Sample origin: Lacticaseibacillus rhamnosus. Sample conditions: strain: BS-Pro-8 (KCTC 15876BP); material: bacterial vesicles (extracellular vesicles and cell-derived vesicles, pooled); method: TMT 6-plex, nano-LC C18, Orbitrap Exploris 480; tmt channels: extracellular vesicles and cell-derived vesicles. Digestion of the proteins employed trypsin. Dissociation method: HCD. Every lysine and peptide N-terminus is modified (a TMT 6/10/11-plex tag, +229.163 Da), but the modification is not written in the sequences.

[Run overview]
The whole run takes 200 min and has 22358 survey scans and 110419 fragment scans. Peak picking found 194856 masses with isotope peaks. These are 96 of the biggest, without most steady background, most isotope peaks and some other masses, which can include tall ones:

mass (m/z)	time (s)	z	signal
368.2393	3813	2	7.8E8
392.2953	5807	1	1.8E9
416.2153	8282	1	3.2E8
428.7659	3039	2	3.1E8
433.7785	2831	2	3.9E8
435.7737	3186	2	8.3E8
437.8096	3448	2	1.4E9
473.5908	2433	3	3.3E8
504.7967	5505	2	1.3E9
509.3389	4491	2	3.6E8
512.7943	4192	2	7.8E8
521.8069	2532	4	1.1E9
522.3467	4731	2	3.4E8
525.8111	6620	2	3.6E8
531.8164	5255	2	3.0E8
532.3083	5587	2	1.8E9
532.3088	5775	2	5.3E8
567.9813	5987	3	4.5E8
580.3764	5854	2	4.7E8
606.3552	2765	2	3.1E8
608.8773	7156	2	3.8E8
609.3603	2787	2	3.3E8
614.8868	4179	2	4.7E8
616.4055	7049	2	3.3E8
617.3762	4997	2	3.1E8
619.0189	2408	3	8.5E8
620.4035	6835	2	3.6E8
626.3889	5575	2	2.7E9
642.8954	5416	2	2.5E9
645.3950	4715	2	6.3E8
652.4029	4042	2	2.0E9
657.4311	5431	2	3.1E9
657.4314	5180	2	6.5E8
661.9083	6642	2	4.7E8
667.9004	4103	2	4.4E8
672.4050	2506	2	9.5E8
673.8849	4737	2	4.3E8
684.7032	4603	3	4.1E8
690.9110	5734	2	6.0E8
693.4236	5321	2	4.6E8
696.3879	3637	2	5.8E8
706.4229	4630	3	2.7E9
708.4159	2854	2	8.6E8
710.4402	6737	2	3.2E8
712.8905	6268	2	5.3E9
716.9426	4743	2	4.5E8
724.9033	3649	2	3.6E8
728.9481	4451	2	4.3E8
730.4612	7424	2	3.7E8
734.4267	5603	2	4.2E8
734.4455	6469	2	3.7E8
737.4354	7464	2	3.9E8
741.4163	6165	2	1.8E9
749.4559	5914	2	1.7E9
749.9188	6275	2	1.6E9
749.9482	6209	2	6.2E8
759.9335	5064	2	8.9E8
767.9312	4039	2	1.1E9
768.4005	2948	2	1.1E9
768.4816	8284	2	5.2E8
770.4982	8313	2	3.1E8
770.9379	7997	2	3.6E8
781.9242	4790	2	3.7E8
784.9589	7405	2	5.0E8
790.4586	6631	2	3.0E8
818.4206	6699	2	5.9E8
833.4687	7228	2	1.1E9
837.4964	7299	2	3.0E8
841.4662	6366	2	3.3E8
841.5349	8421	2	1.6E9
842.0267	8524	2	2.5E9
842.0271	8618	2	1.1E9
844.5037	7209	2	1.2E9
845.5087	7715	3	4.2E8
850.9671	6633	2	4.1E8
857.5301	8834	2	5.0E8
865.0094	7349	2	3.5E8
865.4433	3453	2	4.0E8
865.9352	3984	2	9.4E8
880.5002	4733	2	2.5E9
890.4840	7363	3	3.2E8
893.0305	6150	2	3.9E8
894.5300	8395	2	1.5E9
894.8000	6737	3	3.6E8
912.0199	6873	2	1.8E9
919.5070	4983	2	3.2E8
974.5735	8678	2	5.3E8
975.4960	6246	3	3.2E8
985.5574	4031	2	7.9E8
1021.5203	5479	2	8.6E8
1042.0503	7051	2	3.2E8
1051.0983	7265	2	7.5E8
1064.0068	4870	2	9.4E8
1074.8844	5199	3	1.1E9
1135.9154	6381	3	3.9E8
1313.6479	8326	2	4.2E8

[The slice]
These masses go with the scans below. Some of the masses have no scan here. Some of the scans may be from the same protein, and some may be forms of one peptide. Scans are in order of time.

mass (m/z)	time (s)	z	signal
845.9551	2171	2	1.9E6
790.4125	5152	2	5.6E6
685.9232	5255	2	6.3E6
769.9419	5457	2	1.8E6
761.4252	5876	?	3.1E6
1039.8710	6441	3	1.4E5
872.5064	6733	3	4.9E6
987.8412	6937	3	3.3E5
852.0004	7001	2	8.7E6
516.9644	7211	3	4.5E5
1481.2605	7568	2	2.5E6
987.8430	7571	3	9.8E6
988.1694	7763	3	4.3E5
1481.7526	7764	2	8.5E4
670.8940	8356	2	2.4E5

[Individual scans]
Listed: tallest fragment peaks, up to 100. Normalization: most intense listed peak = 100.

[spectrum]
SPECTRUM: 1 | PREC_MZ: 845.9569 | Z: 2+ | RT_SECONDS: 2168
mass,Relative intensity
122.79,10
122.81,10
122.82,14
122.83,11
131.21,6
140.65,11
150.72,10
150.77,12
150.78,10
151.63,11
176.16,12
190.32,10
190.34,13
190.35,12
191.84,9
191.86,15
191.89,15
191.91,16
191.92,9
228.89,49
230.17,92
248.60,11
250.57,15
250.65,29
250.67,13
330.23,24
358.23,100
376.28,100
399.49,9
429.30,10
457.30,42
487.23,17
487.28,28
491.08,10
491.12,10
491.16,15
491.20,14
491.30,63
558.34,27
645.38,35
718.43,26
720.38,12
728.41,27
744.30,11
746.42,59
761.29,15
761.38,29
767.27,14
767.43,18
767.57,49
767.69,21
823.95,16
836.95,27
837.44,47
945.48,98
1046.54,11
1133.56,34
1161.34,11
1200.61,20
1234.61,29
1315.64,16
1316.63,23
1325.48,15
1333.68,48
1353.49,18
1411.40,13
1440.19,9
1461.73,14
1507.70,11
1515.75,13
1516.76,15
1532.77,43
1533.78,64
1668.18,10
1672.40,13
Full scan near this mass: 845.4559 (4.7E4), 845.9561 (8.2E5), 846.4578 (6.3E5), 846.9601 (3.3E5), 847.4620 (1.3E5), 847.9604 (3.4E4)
Ions assigned:
- cleaved tag, 230.17
- a1, 330.23
- b1, 358.23
- y1, 376.28
- a2, 429.30
- b2, 457.30
- y2, 491.30
- b3, 558.34
- b4, 645.38
- a5, 718.43
- y4, 720.38
- b5-H2O, 728.41
- b5, 746.42
- p-H2O 2+, 836.95
- p-NH3 2+, 837.44
- y6, 945.48
- y7, 1046.54
- y8, 1133.56
- b9, 1200.61
- y9, 1234.61
- b10, 1315.64
- y10, 1333.68
Best match: QVTSTPQNDDK (very strong, 99%)

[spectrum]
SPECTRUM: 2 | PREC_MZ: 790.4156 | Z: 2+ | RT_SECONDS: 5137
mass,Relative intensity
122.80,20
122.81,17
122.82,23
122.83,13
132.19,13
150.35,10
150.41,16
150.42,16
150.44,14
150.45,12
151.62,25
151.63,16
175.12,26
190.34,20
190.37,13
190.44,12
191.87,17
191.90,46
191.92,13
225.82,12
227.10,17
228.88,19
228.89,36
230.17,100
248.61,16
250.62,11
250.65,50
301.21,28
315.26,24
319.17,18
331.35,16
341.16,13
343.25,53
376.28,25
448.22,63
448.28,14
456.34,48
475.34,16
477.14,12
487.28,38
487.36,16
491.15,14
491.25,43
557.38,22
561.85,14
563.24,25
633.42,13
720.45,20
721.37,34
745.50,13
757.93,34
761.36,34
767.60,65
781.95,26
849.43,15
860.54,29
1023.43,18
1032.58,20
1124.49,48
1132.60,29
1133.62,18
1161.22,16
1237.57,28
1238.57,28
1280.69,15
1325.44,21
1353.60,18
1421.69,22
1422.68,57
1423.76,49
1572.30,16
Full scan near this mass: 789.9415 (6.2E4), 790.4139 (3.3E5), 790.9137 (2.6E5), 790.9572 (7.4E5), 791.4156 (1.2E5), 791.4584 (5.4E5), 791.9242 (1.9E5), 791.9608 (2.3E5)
Ions assigned:
- y1, 175.12
- cleaved tag, 230.17
- a1, 315.26
- y3, 319.17
- b1, 343.25
- y4, 448.22
- b2, 456.34
- b3, 557.38
- y5, 563.24
- b4, 720.45
- y9, 1023.43
- y10, 1124.49
- b8, 1132.60
- y11, 1237.57
- y11 M+1, 1238.57
Best match: LITYAPEDEGSR (very strong, 99%)

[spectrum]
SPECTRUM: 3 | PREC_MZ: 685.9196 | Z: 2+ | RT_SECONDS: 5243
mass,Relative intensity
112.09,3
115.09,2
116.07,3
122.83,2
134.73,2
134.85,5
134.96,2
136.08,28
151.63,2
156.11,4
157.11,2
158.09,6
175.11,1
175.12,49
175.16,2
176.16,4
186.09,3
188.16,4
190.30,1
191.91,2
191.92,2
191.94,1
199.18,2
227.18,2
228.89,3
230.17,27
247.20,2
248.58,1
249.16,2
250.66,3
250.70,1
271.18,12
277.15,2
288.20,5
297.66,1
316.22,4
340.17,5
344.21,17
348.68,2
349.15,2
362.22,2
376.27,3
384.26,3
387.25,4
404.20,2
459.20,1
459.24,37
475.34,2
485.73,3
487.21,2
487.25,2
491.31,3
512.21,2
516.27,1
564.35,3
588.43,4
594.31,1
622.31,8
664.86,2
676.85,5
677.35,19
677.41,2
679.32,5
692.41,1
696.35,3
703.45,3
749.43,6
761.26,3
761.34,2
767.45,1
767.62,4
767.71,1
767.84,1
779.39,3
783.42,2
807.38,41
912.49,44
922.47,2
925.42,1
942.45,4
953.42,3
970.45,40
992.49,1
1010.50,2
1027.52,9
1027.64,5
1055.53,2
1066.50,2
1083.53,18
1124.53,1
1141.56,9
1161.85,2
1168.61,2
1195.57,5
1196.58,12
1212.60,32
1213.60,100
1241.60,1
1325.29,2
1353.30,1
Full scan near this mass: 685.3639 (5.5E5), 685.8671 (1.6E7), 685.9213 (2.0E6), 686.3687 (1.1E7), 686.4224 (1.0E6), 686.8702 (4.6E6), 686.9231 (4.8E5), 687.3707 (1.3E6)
Ions assigned:
- cleaved tag, 230.17
- a1, 316.22
- b1, 344.21
- y1, 376.27
- y2, 475.34
- y3, 588.43
- p-NH3 2+, 677.41
- y4, 703.45
- b5, 783.42
- y7, 1027.64
Best match: NPNIDLVK (strong, 90%)
Probable co-eluting peptide: NDYGQYILR [z=2] - y1 175.12, y2 288.20, b2 459.24, y4 564.35, b3 622.31, b4 679.32, y5 692.41, y6 749.43, b5 807.38, y7 912.49, b6 970.45, y8 1027.52, b7 1083.53

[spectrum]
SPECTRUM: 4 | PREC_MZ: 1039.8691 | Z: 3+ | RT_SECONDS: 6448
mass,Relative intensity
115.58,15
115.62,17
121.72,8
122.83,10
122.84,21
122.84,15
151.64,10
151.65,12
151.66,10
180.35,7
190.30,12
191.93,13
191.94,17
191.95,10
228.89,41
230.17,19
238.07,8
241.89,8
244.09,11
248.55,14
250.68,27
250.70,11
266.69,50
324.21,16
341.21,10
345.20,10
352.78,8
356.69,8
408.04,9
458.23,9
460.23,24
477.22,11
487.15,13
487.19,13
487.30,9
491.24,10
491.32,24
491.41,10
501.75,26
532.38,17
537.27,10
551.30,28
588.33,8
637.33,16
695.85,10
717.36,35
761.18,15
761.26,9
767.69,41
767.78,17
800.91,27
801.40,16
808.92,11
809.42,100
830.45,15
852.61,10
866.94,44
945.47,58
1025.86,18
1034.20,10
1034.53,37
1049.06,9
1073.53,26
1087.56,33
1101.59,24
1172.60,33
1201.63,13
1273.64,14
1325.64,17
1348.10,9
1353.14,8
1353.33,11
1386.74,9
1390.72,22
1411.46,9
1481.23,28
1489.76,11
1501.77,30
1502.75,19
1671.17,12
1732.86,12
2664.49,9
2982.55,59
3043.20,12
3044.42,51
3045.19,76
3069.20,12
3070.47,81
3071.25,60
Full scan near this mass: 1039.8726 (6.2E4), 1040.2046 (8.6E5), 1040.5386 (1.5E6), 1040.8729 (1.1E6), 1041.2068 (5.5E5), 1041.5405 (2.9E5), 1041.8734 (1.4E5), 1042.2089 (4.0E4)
Ions assigned:
- cleaved tag, 230.17
- internal DGA, 244.09
- y2 2+, 266.69
- y3 2+, 324.21
- b1, 345.20
- b2, 460.23
- y2, 532.38
- y7 2+, 551.30
- y10 2+, 695.85
- b5, 717.36
- y12-NH3 2+, 800.91
- y12 2+, 809.42
- b6, 830.45
- b7, 945.47
- p-NH3 3+, 1034.20
- b9, 1073.53
- y7, 1101.59
- b10, 1172.60
- b11, 1273.64
- b12, 1386.74
- y10, 1390.72
Best match: DDSGILDGAVTLNQVTSTPQNDDKR (strong, 90%)

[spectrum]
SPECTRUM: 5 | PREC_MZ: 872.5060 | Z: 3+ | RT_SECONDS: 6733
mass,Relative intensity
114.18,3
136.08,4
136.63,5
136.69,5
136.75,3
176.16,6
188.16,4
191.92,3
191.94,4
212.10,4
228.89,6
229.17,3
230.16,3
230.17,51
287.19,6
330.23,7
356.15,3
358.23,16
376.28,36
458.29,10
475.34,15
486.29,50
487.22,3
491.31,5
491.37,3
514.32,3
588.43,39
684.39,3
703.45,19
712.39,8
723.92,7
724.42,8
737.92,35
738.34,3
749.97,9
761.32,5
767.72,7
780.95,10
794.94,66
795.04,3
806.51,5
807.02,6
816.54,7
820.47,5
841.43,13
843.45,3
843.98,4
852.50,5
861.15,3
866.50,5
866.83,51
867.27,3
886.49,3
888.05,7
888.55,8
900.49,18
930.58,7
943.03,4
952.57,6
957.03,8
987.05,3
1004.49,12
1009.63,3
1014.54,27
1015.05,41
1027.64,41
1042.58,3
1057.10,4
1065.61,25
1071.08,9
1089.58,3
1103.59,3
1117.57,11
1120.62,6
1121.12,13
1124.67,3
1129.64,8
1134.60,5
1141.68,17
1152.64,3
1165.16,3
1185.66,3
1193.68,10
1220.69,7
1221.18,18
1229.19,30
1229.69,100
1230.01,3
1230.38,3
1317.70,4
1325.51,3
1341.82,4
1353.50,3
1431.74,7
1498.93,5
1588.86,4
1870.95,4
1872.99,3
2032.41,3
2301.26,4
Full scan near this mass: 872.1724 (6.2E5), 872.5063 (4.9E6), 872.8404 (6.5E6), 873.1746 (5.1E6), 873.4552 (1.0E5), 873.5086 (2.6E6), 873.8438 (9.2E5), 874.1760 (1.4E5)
Against scan 3, this peptide measures about 1244.67 Da heavier. Recurring here: scan 3's y1, y2, y3, y4 and y7. Shifted by that mass: that scan's b1 to 1588.86 (b10 here).
Ions assigned:
- immonium Y, 136.08
- internal NP, 212.10
- cleaved tag, 230.17
- b1, 287.19
- a2, 330.23
- internal PEE, 356.15
- b2, 358.23
- y1, 376.28
- a3, 458.29
- y2, 475.34
- b3, 486.29
- y7 2+, 514.32
- y3, 588.43
- a5, 684.39
- y4, 703.45
- b5, 712.39
- b9 2+, 737.92
- y9 2+, 749.97
- b10 2+, 794.94
- y10 2+, 806.51
- y10 2+ M+1, 807.02
- y5, 816.54
- b6, 841.43
- p-H2O 3+, 866.50
- p-NH3 3+, 866.83
- y11 2+, 888.05
- y11 2+ M+1, 888.55
- b12 2+, 900.49
- y6, 930.58
- y12 2+, 952.57
- b13 2+, 957.03
- b7, 1004.49
- y7-H2O, 1009.63
- b14 2+, 1014.54
- b14 2+ M+1, 1015.05
- y7, 1027.64
- y14-NH3 2+, 1057.10
- y14 2+, 1065.61
- b15 2+, 1071.08
- a8, 1089.58
- b8, 1117.57
- b16 2+, 1120.62
- y15-NH3 2+, 1121.12
- y15 2+, 1129.64
- y8, 1141.68
- y16 2+, 1165.16
- y9, 1498.93
- b10, 1588.86
Best match: GAQPEEYIKNPNIDLVK (very strong, 99%)

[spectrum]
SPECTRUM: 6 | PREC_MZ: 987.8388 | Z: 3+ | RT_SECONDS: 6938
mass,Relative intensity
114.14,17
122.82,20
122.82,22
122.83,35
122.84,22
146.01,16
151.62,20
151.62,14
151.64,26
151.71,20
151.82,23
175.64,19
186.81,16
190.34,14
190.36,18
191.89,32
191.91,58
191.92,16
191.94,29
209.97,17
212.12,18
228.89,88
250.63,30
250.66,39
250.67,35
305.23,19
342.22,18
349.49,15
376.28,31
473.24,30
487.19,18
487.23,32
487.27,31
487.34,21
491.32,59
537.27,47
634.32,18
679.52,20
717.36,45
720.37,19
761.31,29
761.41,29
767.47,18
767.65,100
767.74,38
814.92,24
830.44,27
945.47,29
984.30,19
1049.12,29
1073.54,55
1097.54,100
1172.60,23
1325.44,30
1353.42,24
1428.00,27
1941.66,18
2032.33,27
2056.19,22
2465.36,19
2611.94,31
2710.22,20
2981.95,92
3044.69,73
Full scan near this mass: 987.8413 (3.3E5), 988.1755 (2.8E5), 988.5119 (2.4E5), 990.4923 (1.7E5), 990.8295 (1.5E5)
Compared with scan 4, the neutral mass is about 156.09 Da lighter. The peaks in common include that scan's b5, b6, b7, b9 and b10. Shifted by that mass, divided by the ion's charge: scan 4's y2 to 376.28 (y1 here), y7 2+ to 473.24 (y6 2+ here).
Ions assigned:
- y1, 376.28
- y6 2+, 473.24
- b5, 717.36
- y4, 720.37
- b6, 830.44
- b7, 945.47
- b9, 1073.54
- b10, 1172.60
Best match: DDSGILDGAVTLNQVTSTPQNDDK (strong, 90%)

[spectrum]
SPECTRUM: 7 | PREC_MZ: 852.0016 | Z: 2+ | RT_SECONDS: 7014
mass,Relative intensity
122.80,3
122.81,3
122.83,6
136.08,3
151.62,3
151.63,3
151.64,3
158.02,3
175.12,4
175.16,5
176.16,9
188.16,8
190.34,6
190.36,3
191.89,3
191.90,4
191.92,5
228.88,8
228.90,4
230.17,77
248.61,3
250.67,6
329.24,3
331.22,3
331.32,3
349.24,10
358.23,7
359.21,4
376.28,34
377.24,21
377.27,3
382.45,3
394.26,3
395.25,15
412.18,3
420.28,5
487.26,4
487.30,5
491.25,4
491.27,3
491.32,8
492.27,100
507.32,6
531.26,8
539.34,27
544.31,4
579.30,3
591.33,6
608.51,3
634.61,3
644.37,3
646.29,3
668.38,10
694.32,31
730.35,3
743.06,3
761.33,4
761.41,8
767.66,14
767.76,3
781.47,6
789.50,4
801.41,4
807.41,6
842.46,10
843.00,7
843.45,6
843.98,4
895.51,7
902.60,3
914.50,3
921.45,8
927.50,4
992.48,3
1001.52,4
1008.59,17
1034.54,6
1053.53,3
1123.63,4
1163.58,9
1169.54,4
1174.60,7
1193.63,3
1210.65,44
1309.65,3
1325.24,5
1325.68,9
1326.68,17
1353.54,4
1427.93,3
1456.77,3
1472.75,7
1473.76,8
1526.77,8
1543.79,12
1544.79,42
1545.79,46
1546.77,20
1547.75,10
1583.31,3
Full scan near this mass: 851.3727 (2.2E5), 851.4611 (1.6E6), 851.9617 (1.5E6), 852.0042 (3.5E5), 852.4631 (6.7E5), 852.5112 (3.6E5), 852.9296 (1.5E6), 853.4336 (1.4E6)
Ions assigned:
- cleaved tag, 230.17
- b1, 358.23
- y1, 376.28
- y6 2+, 395.25
- y8-H2O 2+, 507.32
- b2, 544.31
- a3, 644.37
- y6, 789.50
- b4, 801.41
- p-H2O 2+, 843.00
- b5, 914.50
- b6, 1001.52
- b9-H2O, 1210.65
Best match: QWQELSGGLVK (strong, 90%)

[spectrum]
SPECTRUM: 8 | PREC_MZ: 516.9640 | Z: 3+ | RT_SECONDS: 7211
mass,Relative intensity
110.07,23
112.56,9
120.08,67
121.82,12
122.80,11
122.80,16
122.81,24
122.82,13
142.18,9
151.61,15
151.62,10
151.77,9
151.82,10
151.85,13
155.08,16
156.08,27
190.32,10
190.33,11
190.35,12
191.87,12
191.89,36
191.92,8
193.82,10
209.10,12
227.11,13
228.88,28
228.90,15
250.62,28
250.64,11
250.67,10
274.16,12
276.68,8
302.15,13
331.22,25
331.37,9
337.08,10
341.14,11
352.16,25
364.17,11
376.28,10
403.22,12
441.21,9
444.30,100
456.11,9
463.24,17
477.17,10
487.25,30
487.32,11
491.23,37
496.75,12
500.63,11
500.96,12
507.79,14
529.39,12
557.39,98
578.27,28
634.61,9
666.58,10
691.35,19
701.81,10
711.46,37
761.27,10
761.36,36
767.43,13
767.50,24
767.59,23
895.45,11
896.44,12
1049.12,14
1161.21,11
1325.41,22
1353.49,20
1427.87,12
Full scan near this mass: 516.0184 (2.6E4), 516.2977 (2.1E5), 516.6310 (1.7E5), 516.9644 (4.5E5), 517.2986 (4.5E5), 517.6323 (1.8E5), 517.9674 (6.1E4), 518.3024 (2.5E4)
Ions assigned:
- immonium H, 110.07
- immonium F, 120.08
- y1, 156.08
- y2-H2O, 209.10
- y2, 227.11
- internal PGF, 302.15
- b1, 331.22
- internal DVH, 352.16
- y3, 364.17
- b2, 444.30
- y4, 463.24
- y9 2+, 496.75
- a3, 529.39
- b3, 557.39
- y5, 578.27
- y6, 691.35
- b5, 711.46
- y8, 895.45
Best match: TLIPGFIDVHAH (very strong, 99%)

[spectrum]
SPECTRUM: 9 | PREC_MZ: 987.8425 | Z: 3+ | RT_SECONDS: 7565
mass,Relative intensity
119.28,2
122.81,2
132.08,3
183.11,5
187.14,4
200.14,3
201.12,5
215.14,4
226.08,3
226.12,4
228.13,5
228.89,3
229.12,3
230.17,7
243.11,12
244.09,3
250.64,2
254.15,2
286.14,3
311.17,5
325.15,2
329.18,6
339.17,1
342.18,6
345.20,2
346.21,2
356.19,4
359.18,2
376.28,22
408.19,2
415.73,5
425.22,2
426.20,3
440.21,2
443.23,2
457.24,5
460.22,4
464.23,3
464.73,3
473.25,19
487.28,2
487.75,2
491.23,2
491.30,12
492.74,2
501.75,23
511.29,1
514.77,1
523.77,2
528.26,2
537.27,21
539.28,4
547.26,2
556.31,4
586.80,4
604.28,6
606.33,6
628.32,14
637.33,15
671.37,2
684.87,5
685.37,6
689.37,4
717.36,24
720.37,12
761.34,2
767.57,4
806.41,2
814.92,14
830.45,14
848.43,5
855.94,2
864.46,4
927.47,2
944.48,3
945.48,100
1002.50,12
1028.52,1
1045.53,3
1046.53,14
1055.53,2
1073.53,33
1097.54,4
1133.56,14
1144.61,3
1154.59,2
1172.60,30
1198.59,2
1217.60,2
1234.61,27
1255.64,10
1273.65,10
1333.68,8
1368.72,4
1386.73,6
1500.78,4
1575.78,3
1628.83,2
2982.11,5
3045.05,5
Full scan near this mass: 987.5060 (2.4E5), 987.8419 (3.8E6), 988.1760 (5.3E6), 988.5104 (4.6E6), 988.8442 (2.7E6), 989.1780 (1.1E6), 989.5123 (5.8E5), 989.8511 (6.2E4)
The same precursor as scan 6, but 10 min later. Shared peaks include that scan's b5, b6, b7, b9, b10, y1, y4 and y6 2+.
Ions assigned:
- internal VT-H2O, 183.11
- internal TL-CO, 187.14
- internal LN-CO, 200.14
- internal VT, 201.12
- internal TL, 215.14
- internal PQ, 226.12
- internal LN, 228.13
- internal LD, 229.12
- cleaved tag, 230.17
- internal NQ, 243.11
- internal DGA, 244.09
- internal LDG, 286.14
- internal TLN-H2O, 311.17
- internal TLN, 329.18
- internal NQV, 342.18
- b1, 345.20
- internal LNQ, 356.19
- y1, 376.28
- internal NQVT, 443.23
- internal TLNQ, 457.24
- b2, 460.22
- y6-NH3 2+, 464.73
- y6 2+, 473.25
- y2, 491.30
- y7-H2O 2+, 514.77
- y7 2+, 523.77
- b3, 547.26
- b4, 604.28
- y3, 606.33
- a5, 689.37
- b5, 717.36
- y4, 720.37
- b6, 830.45
- y5, 848.43
- b7-H2O, 927.47
- b7, 945.48
- b8, 1002.50
- y7-H2O, 1028.52
- a9, 1045.53
- y7, 1046.53
- b9-H2O, 1055.53
- b9, 1073.53
- y8, 1133.56
- a10, 1144.61
- b10-H2O, 1154.59
- b10, 1172.60
- y9, 1234.61
- b11-H2O, 1255.64
- b11, 1273.65
- y10, 1333.68
- b12-H2O, 1368.72
- b12, 1386.73
- b13, 1500.78
- y12, 1575.78
- b14, 1628.83
Best match: DDSGILDGAVTLNQVTSTPQNDDK (very strong, 99%)

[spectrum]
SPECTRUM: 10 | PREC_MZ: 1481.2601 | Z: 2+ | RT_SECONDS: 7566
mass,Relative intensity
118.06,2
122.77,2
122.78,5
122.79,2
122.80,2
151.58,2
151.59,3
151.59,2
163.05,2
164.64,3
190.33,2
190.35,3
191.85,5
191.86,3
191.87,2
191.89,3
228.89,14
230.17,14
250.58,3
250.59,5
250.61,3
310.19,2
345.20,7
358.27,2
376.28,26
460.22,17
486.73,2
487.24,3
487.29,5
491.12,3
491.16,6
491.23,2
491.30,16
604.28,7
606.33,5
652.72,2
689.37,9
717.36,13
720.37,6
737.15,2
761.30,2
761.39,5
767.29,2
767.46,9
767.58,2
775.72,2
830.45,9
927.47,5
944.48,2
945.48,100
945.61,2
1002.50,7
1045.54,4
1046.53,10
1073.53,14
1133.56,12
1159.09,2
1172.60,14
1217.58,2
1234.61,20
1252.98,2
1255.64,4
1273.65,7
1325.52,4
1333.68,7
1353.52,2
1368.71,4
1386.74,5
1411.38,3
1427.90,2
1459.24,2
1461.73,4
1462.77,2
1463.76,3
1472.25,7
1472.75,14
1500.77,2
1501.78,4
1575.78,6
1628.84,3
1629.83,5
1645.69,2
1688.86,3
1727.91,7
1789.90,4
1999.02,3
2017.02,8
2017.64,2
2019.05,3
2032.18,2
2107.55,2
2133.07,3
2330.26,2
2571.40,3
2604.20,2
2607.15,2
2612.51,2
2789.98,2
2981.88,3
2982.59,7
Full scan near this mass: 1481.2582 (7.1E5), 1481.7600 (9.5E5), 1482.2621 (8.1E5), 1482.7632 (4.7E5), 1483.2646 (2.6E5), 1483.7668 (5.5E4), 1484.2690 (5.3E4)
Same neutral mass as scan 9, at another charge and at about the same time. Recurring here: scan 9's y2, y3, y4, y7, y8, y9, y10 and y12.
Ions assigned:
- cleaved tag, 230.17
- b1, 345.20
- y1, 376.28
- b2, 460.22
- y2, 491.30
- b4, 604.28
- y3, 606.33
- a5, 689.37
- b5, 717.36
- y4, 720.37
- b6, 830.45
- b7-H2O, 927.47
- b7, 945.48
- b8, 1002.50
- a9, 1045.54
- y7, 1046.53
- b9, 1073.53
- y8, 1133.56
- b10, 1172.60
- y9-NH3, 1217.58
- y9, 1234.61
- b11-H2O, 1255.64
- b11, 1273.65
- y10, 1333.68
- b12-H2O, 1368.71
- b12, 1386.74
- y11, 1461.73
- p-H2O 2+, 1472.25
- p-NH3 2+, 1472.75
- b13, 1500.77
- b13 M+1, 1501.78
- y12, 1575.78
- b14, 1628.84
- b14 M+1, 1629.83
- y13, 1688.86
- b15, 1727.91
- y14, 1789.90
- b18-H2O, 1999.02
- b18, 2017.02
Best match: DDSGILDGAVTLNQVTSTPQNDDK (very strong, 99%)

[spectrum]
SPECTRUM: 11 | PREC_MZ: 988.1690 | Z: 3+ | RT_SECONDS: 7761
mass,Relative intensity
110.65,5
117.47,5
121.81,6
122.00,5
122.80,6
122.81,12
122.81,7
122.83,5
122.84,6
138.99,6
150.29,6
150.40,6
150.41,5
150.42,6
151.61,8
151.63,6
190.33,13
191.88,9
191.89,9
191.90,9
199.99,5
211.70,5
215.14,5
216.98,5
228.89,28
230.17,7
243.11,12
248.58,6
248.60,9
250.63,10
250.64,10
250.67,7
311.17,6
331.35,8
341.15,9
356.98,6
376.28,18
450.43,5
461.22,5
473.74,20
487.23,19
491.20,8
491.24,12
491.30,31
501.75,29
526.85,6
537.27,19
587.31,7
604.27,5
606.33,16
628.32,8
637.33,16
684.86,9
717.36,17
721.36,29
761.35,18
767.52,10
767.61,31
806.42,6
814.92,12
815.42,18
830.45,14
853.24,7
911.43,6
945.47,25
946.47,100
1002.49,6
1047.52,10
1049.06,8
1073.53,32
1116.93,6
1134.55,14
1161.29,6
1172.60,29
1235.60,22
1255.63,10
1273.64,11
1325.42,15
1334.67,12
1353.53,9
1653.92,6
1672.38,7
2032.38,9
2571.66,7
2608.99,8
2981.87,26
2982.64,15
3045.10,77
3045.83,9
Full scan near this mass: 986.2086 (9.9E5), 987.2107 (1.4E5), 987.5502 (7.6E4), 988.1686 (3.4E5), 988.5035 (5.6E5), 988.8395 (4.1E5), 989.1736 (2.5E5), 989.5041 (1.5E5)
Compared with scan 9, the neutral mass is about 0.98 Da heavier. Shared peaks include that scan's b7, b8, b9, b10, b11, y1, y2 and y3. Moved by the same mass, divided by the ion's charge: scan 9's y4 to 721.36, y6 2+ to 473.74, y7 to 1047.52, y8 to 1134.55, y9 to 1235.60.
Ions assigned:
- cleaved tag, 230.17
- internal PQN[Deamidated], 341.15
- y1, 376.28
- y6 2+, 473.74
- y2, 491.30
- b4, 604.27
- y3, 606.33
- b5, 717.36
- y4, 721.36
- b6, 830.45
- b7, 945.47
- y6, 946.47
- b8, 1002.49
- y7, 1047.52
- b9, 1073.53
- y8, 1134.55
- b10, 1172.60
- y9, 1235.60
- b11-H2O, 1255.63
- b11, 1273.64
- y10, 1334.67
Best match: DDSGILDGAVTLNQVTSTPQN[Deamidated]DDK (very strong, 99%)

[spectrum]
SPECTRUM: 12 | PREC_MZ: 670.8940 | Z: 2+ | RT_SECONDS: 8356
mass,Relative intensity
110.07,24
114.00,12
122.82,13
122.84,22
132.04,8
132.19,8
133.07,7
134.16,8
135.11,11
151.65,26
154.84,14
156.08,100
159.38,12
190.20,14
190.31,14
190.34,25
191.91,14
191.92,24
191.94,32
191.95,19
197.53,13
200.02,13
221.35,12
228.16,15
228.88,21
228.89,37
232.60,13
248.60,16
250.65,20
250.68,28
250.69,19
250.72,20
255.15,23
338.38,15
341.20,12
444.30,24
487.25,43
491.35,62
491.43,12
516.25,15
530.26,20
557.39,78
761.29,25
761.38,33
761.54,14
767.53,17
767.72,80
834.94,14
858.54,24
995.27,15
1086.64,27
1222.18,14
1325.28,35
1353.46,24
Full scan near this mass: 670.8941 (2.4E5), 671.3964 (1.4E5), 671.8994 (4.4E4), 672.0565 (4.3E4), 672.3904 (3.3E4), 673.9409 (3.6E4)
Relative to scan 8, this peptide measures about 208.10 Da lighter. Shared peaks include that scan's b2, b3 and y1. Shifted by that mass: scan 8's y4 to 255.15 (y2 here).
Ions assigned:
- immonium H, 110.07
- y1, 156.08
- y2, 255.15
- b2, 444.30
- internal PGFID, 530.26
- b3, 557.39
- b6, 858.54
- b8, 1086.64
Best match: TLIPGFIDVH (very strong, 99%)

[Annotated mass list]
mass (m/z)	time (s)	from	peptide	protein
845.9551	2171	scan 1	QVTSTPQNDDK	Iron-sulfur cluster biosynthesis family protein (A0A2A5L652)
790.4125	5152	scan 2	LITYAPEDEGSR	N-acetylglucosamine-6-phosphate deacetylase (A0AAX0K2D1)
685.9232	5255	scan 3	NPNIDLVK	N-acetylglucosamine-6-phosphate deacetylase (A0AAX0K2D1)
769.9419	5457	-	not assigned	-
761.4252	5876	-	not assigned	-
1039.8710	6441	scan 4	DDSGILDGAVTLNQVTSTPQNDDKR	Iron-sulfur cluster biosynthesis family protein (A0A2A5L652)
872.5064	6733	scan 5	GAQPEEYIKNPNIDLVK	N-acetylglucosamine-6-phosphate deacetylase (A0AAX0K2D1)
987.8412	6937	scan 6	DDSGILDGAVTLNQVTSTPQNDDK	Iron-sulfur cluster biosynthesis family protein (A0A2A5L652)
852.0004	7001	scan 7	QWQELSGGLVK	N-acetylglucosamine-6-phosphate deacetylase (A0AAX0K2D1)
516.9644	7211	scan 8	TLIPGFIDVHAH	N-acetylglucosamine-6-phosphate deacetylase (A0AAX0K2D1)
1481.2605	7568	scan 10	DDSGILDGAVTLNQVTSTPQNDDK	Iron-sulfur cluster biosynthesis family protein (A0A2A5L652)
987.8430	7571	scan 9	DDSGILDGAVTLNQVTSTPQNDDK	Iron-sulfur cluster biosynthesis family protein (A0A2A5L652)
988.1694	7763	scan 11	DDSGILDGAVTLNQVTSTPQN[Deamidated]DDK	Iron-sulfur cluster biosynthesis family protein (A0A2A5L652)
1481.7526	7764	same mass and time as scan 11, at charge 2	DDSGILDGAVTLNQVTSTPQN[Deamidated]DDK	Iron-sulfur cluster biosynthesis family protein (A0A2A5L652)
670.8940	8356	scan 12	TLIPGFIDVH	N-acetylglucosamine-6-phosphate deacetylase (A0AAX0K2D1)

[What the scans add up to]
- Scans 1, 4, 6, 9, 10 and 11: 3 peptides of Iron-sulfur cluster biosynthesis family protein (BWR10_13745, A0A2A5L652). These scans cover residues 98-122 of its 134 residues.
- Scans 2, 3, 5, 7, 8 and 12: 6 peptides of N-acetylglucosamine-6-phosphate deacetylase (BWR10_08860, A0AAX0K2D1). These scans cover residues 53-64 and 140-179 of its 381 residues.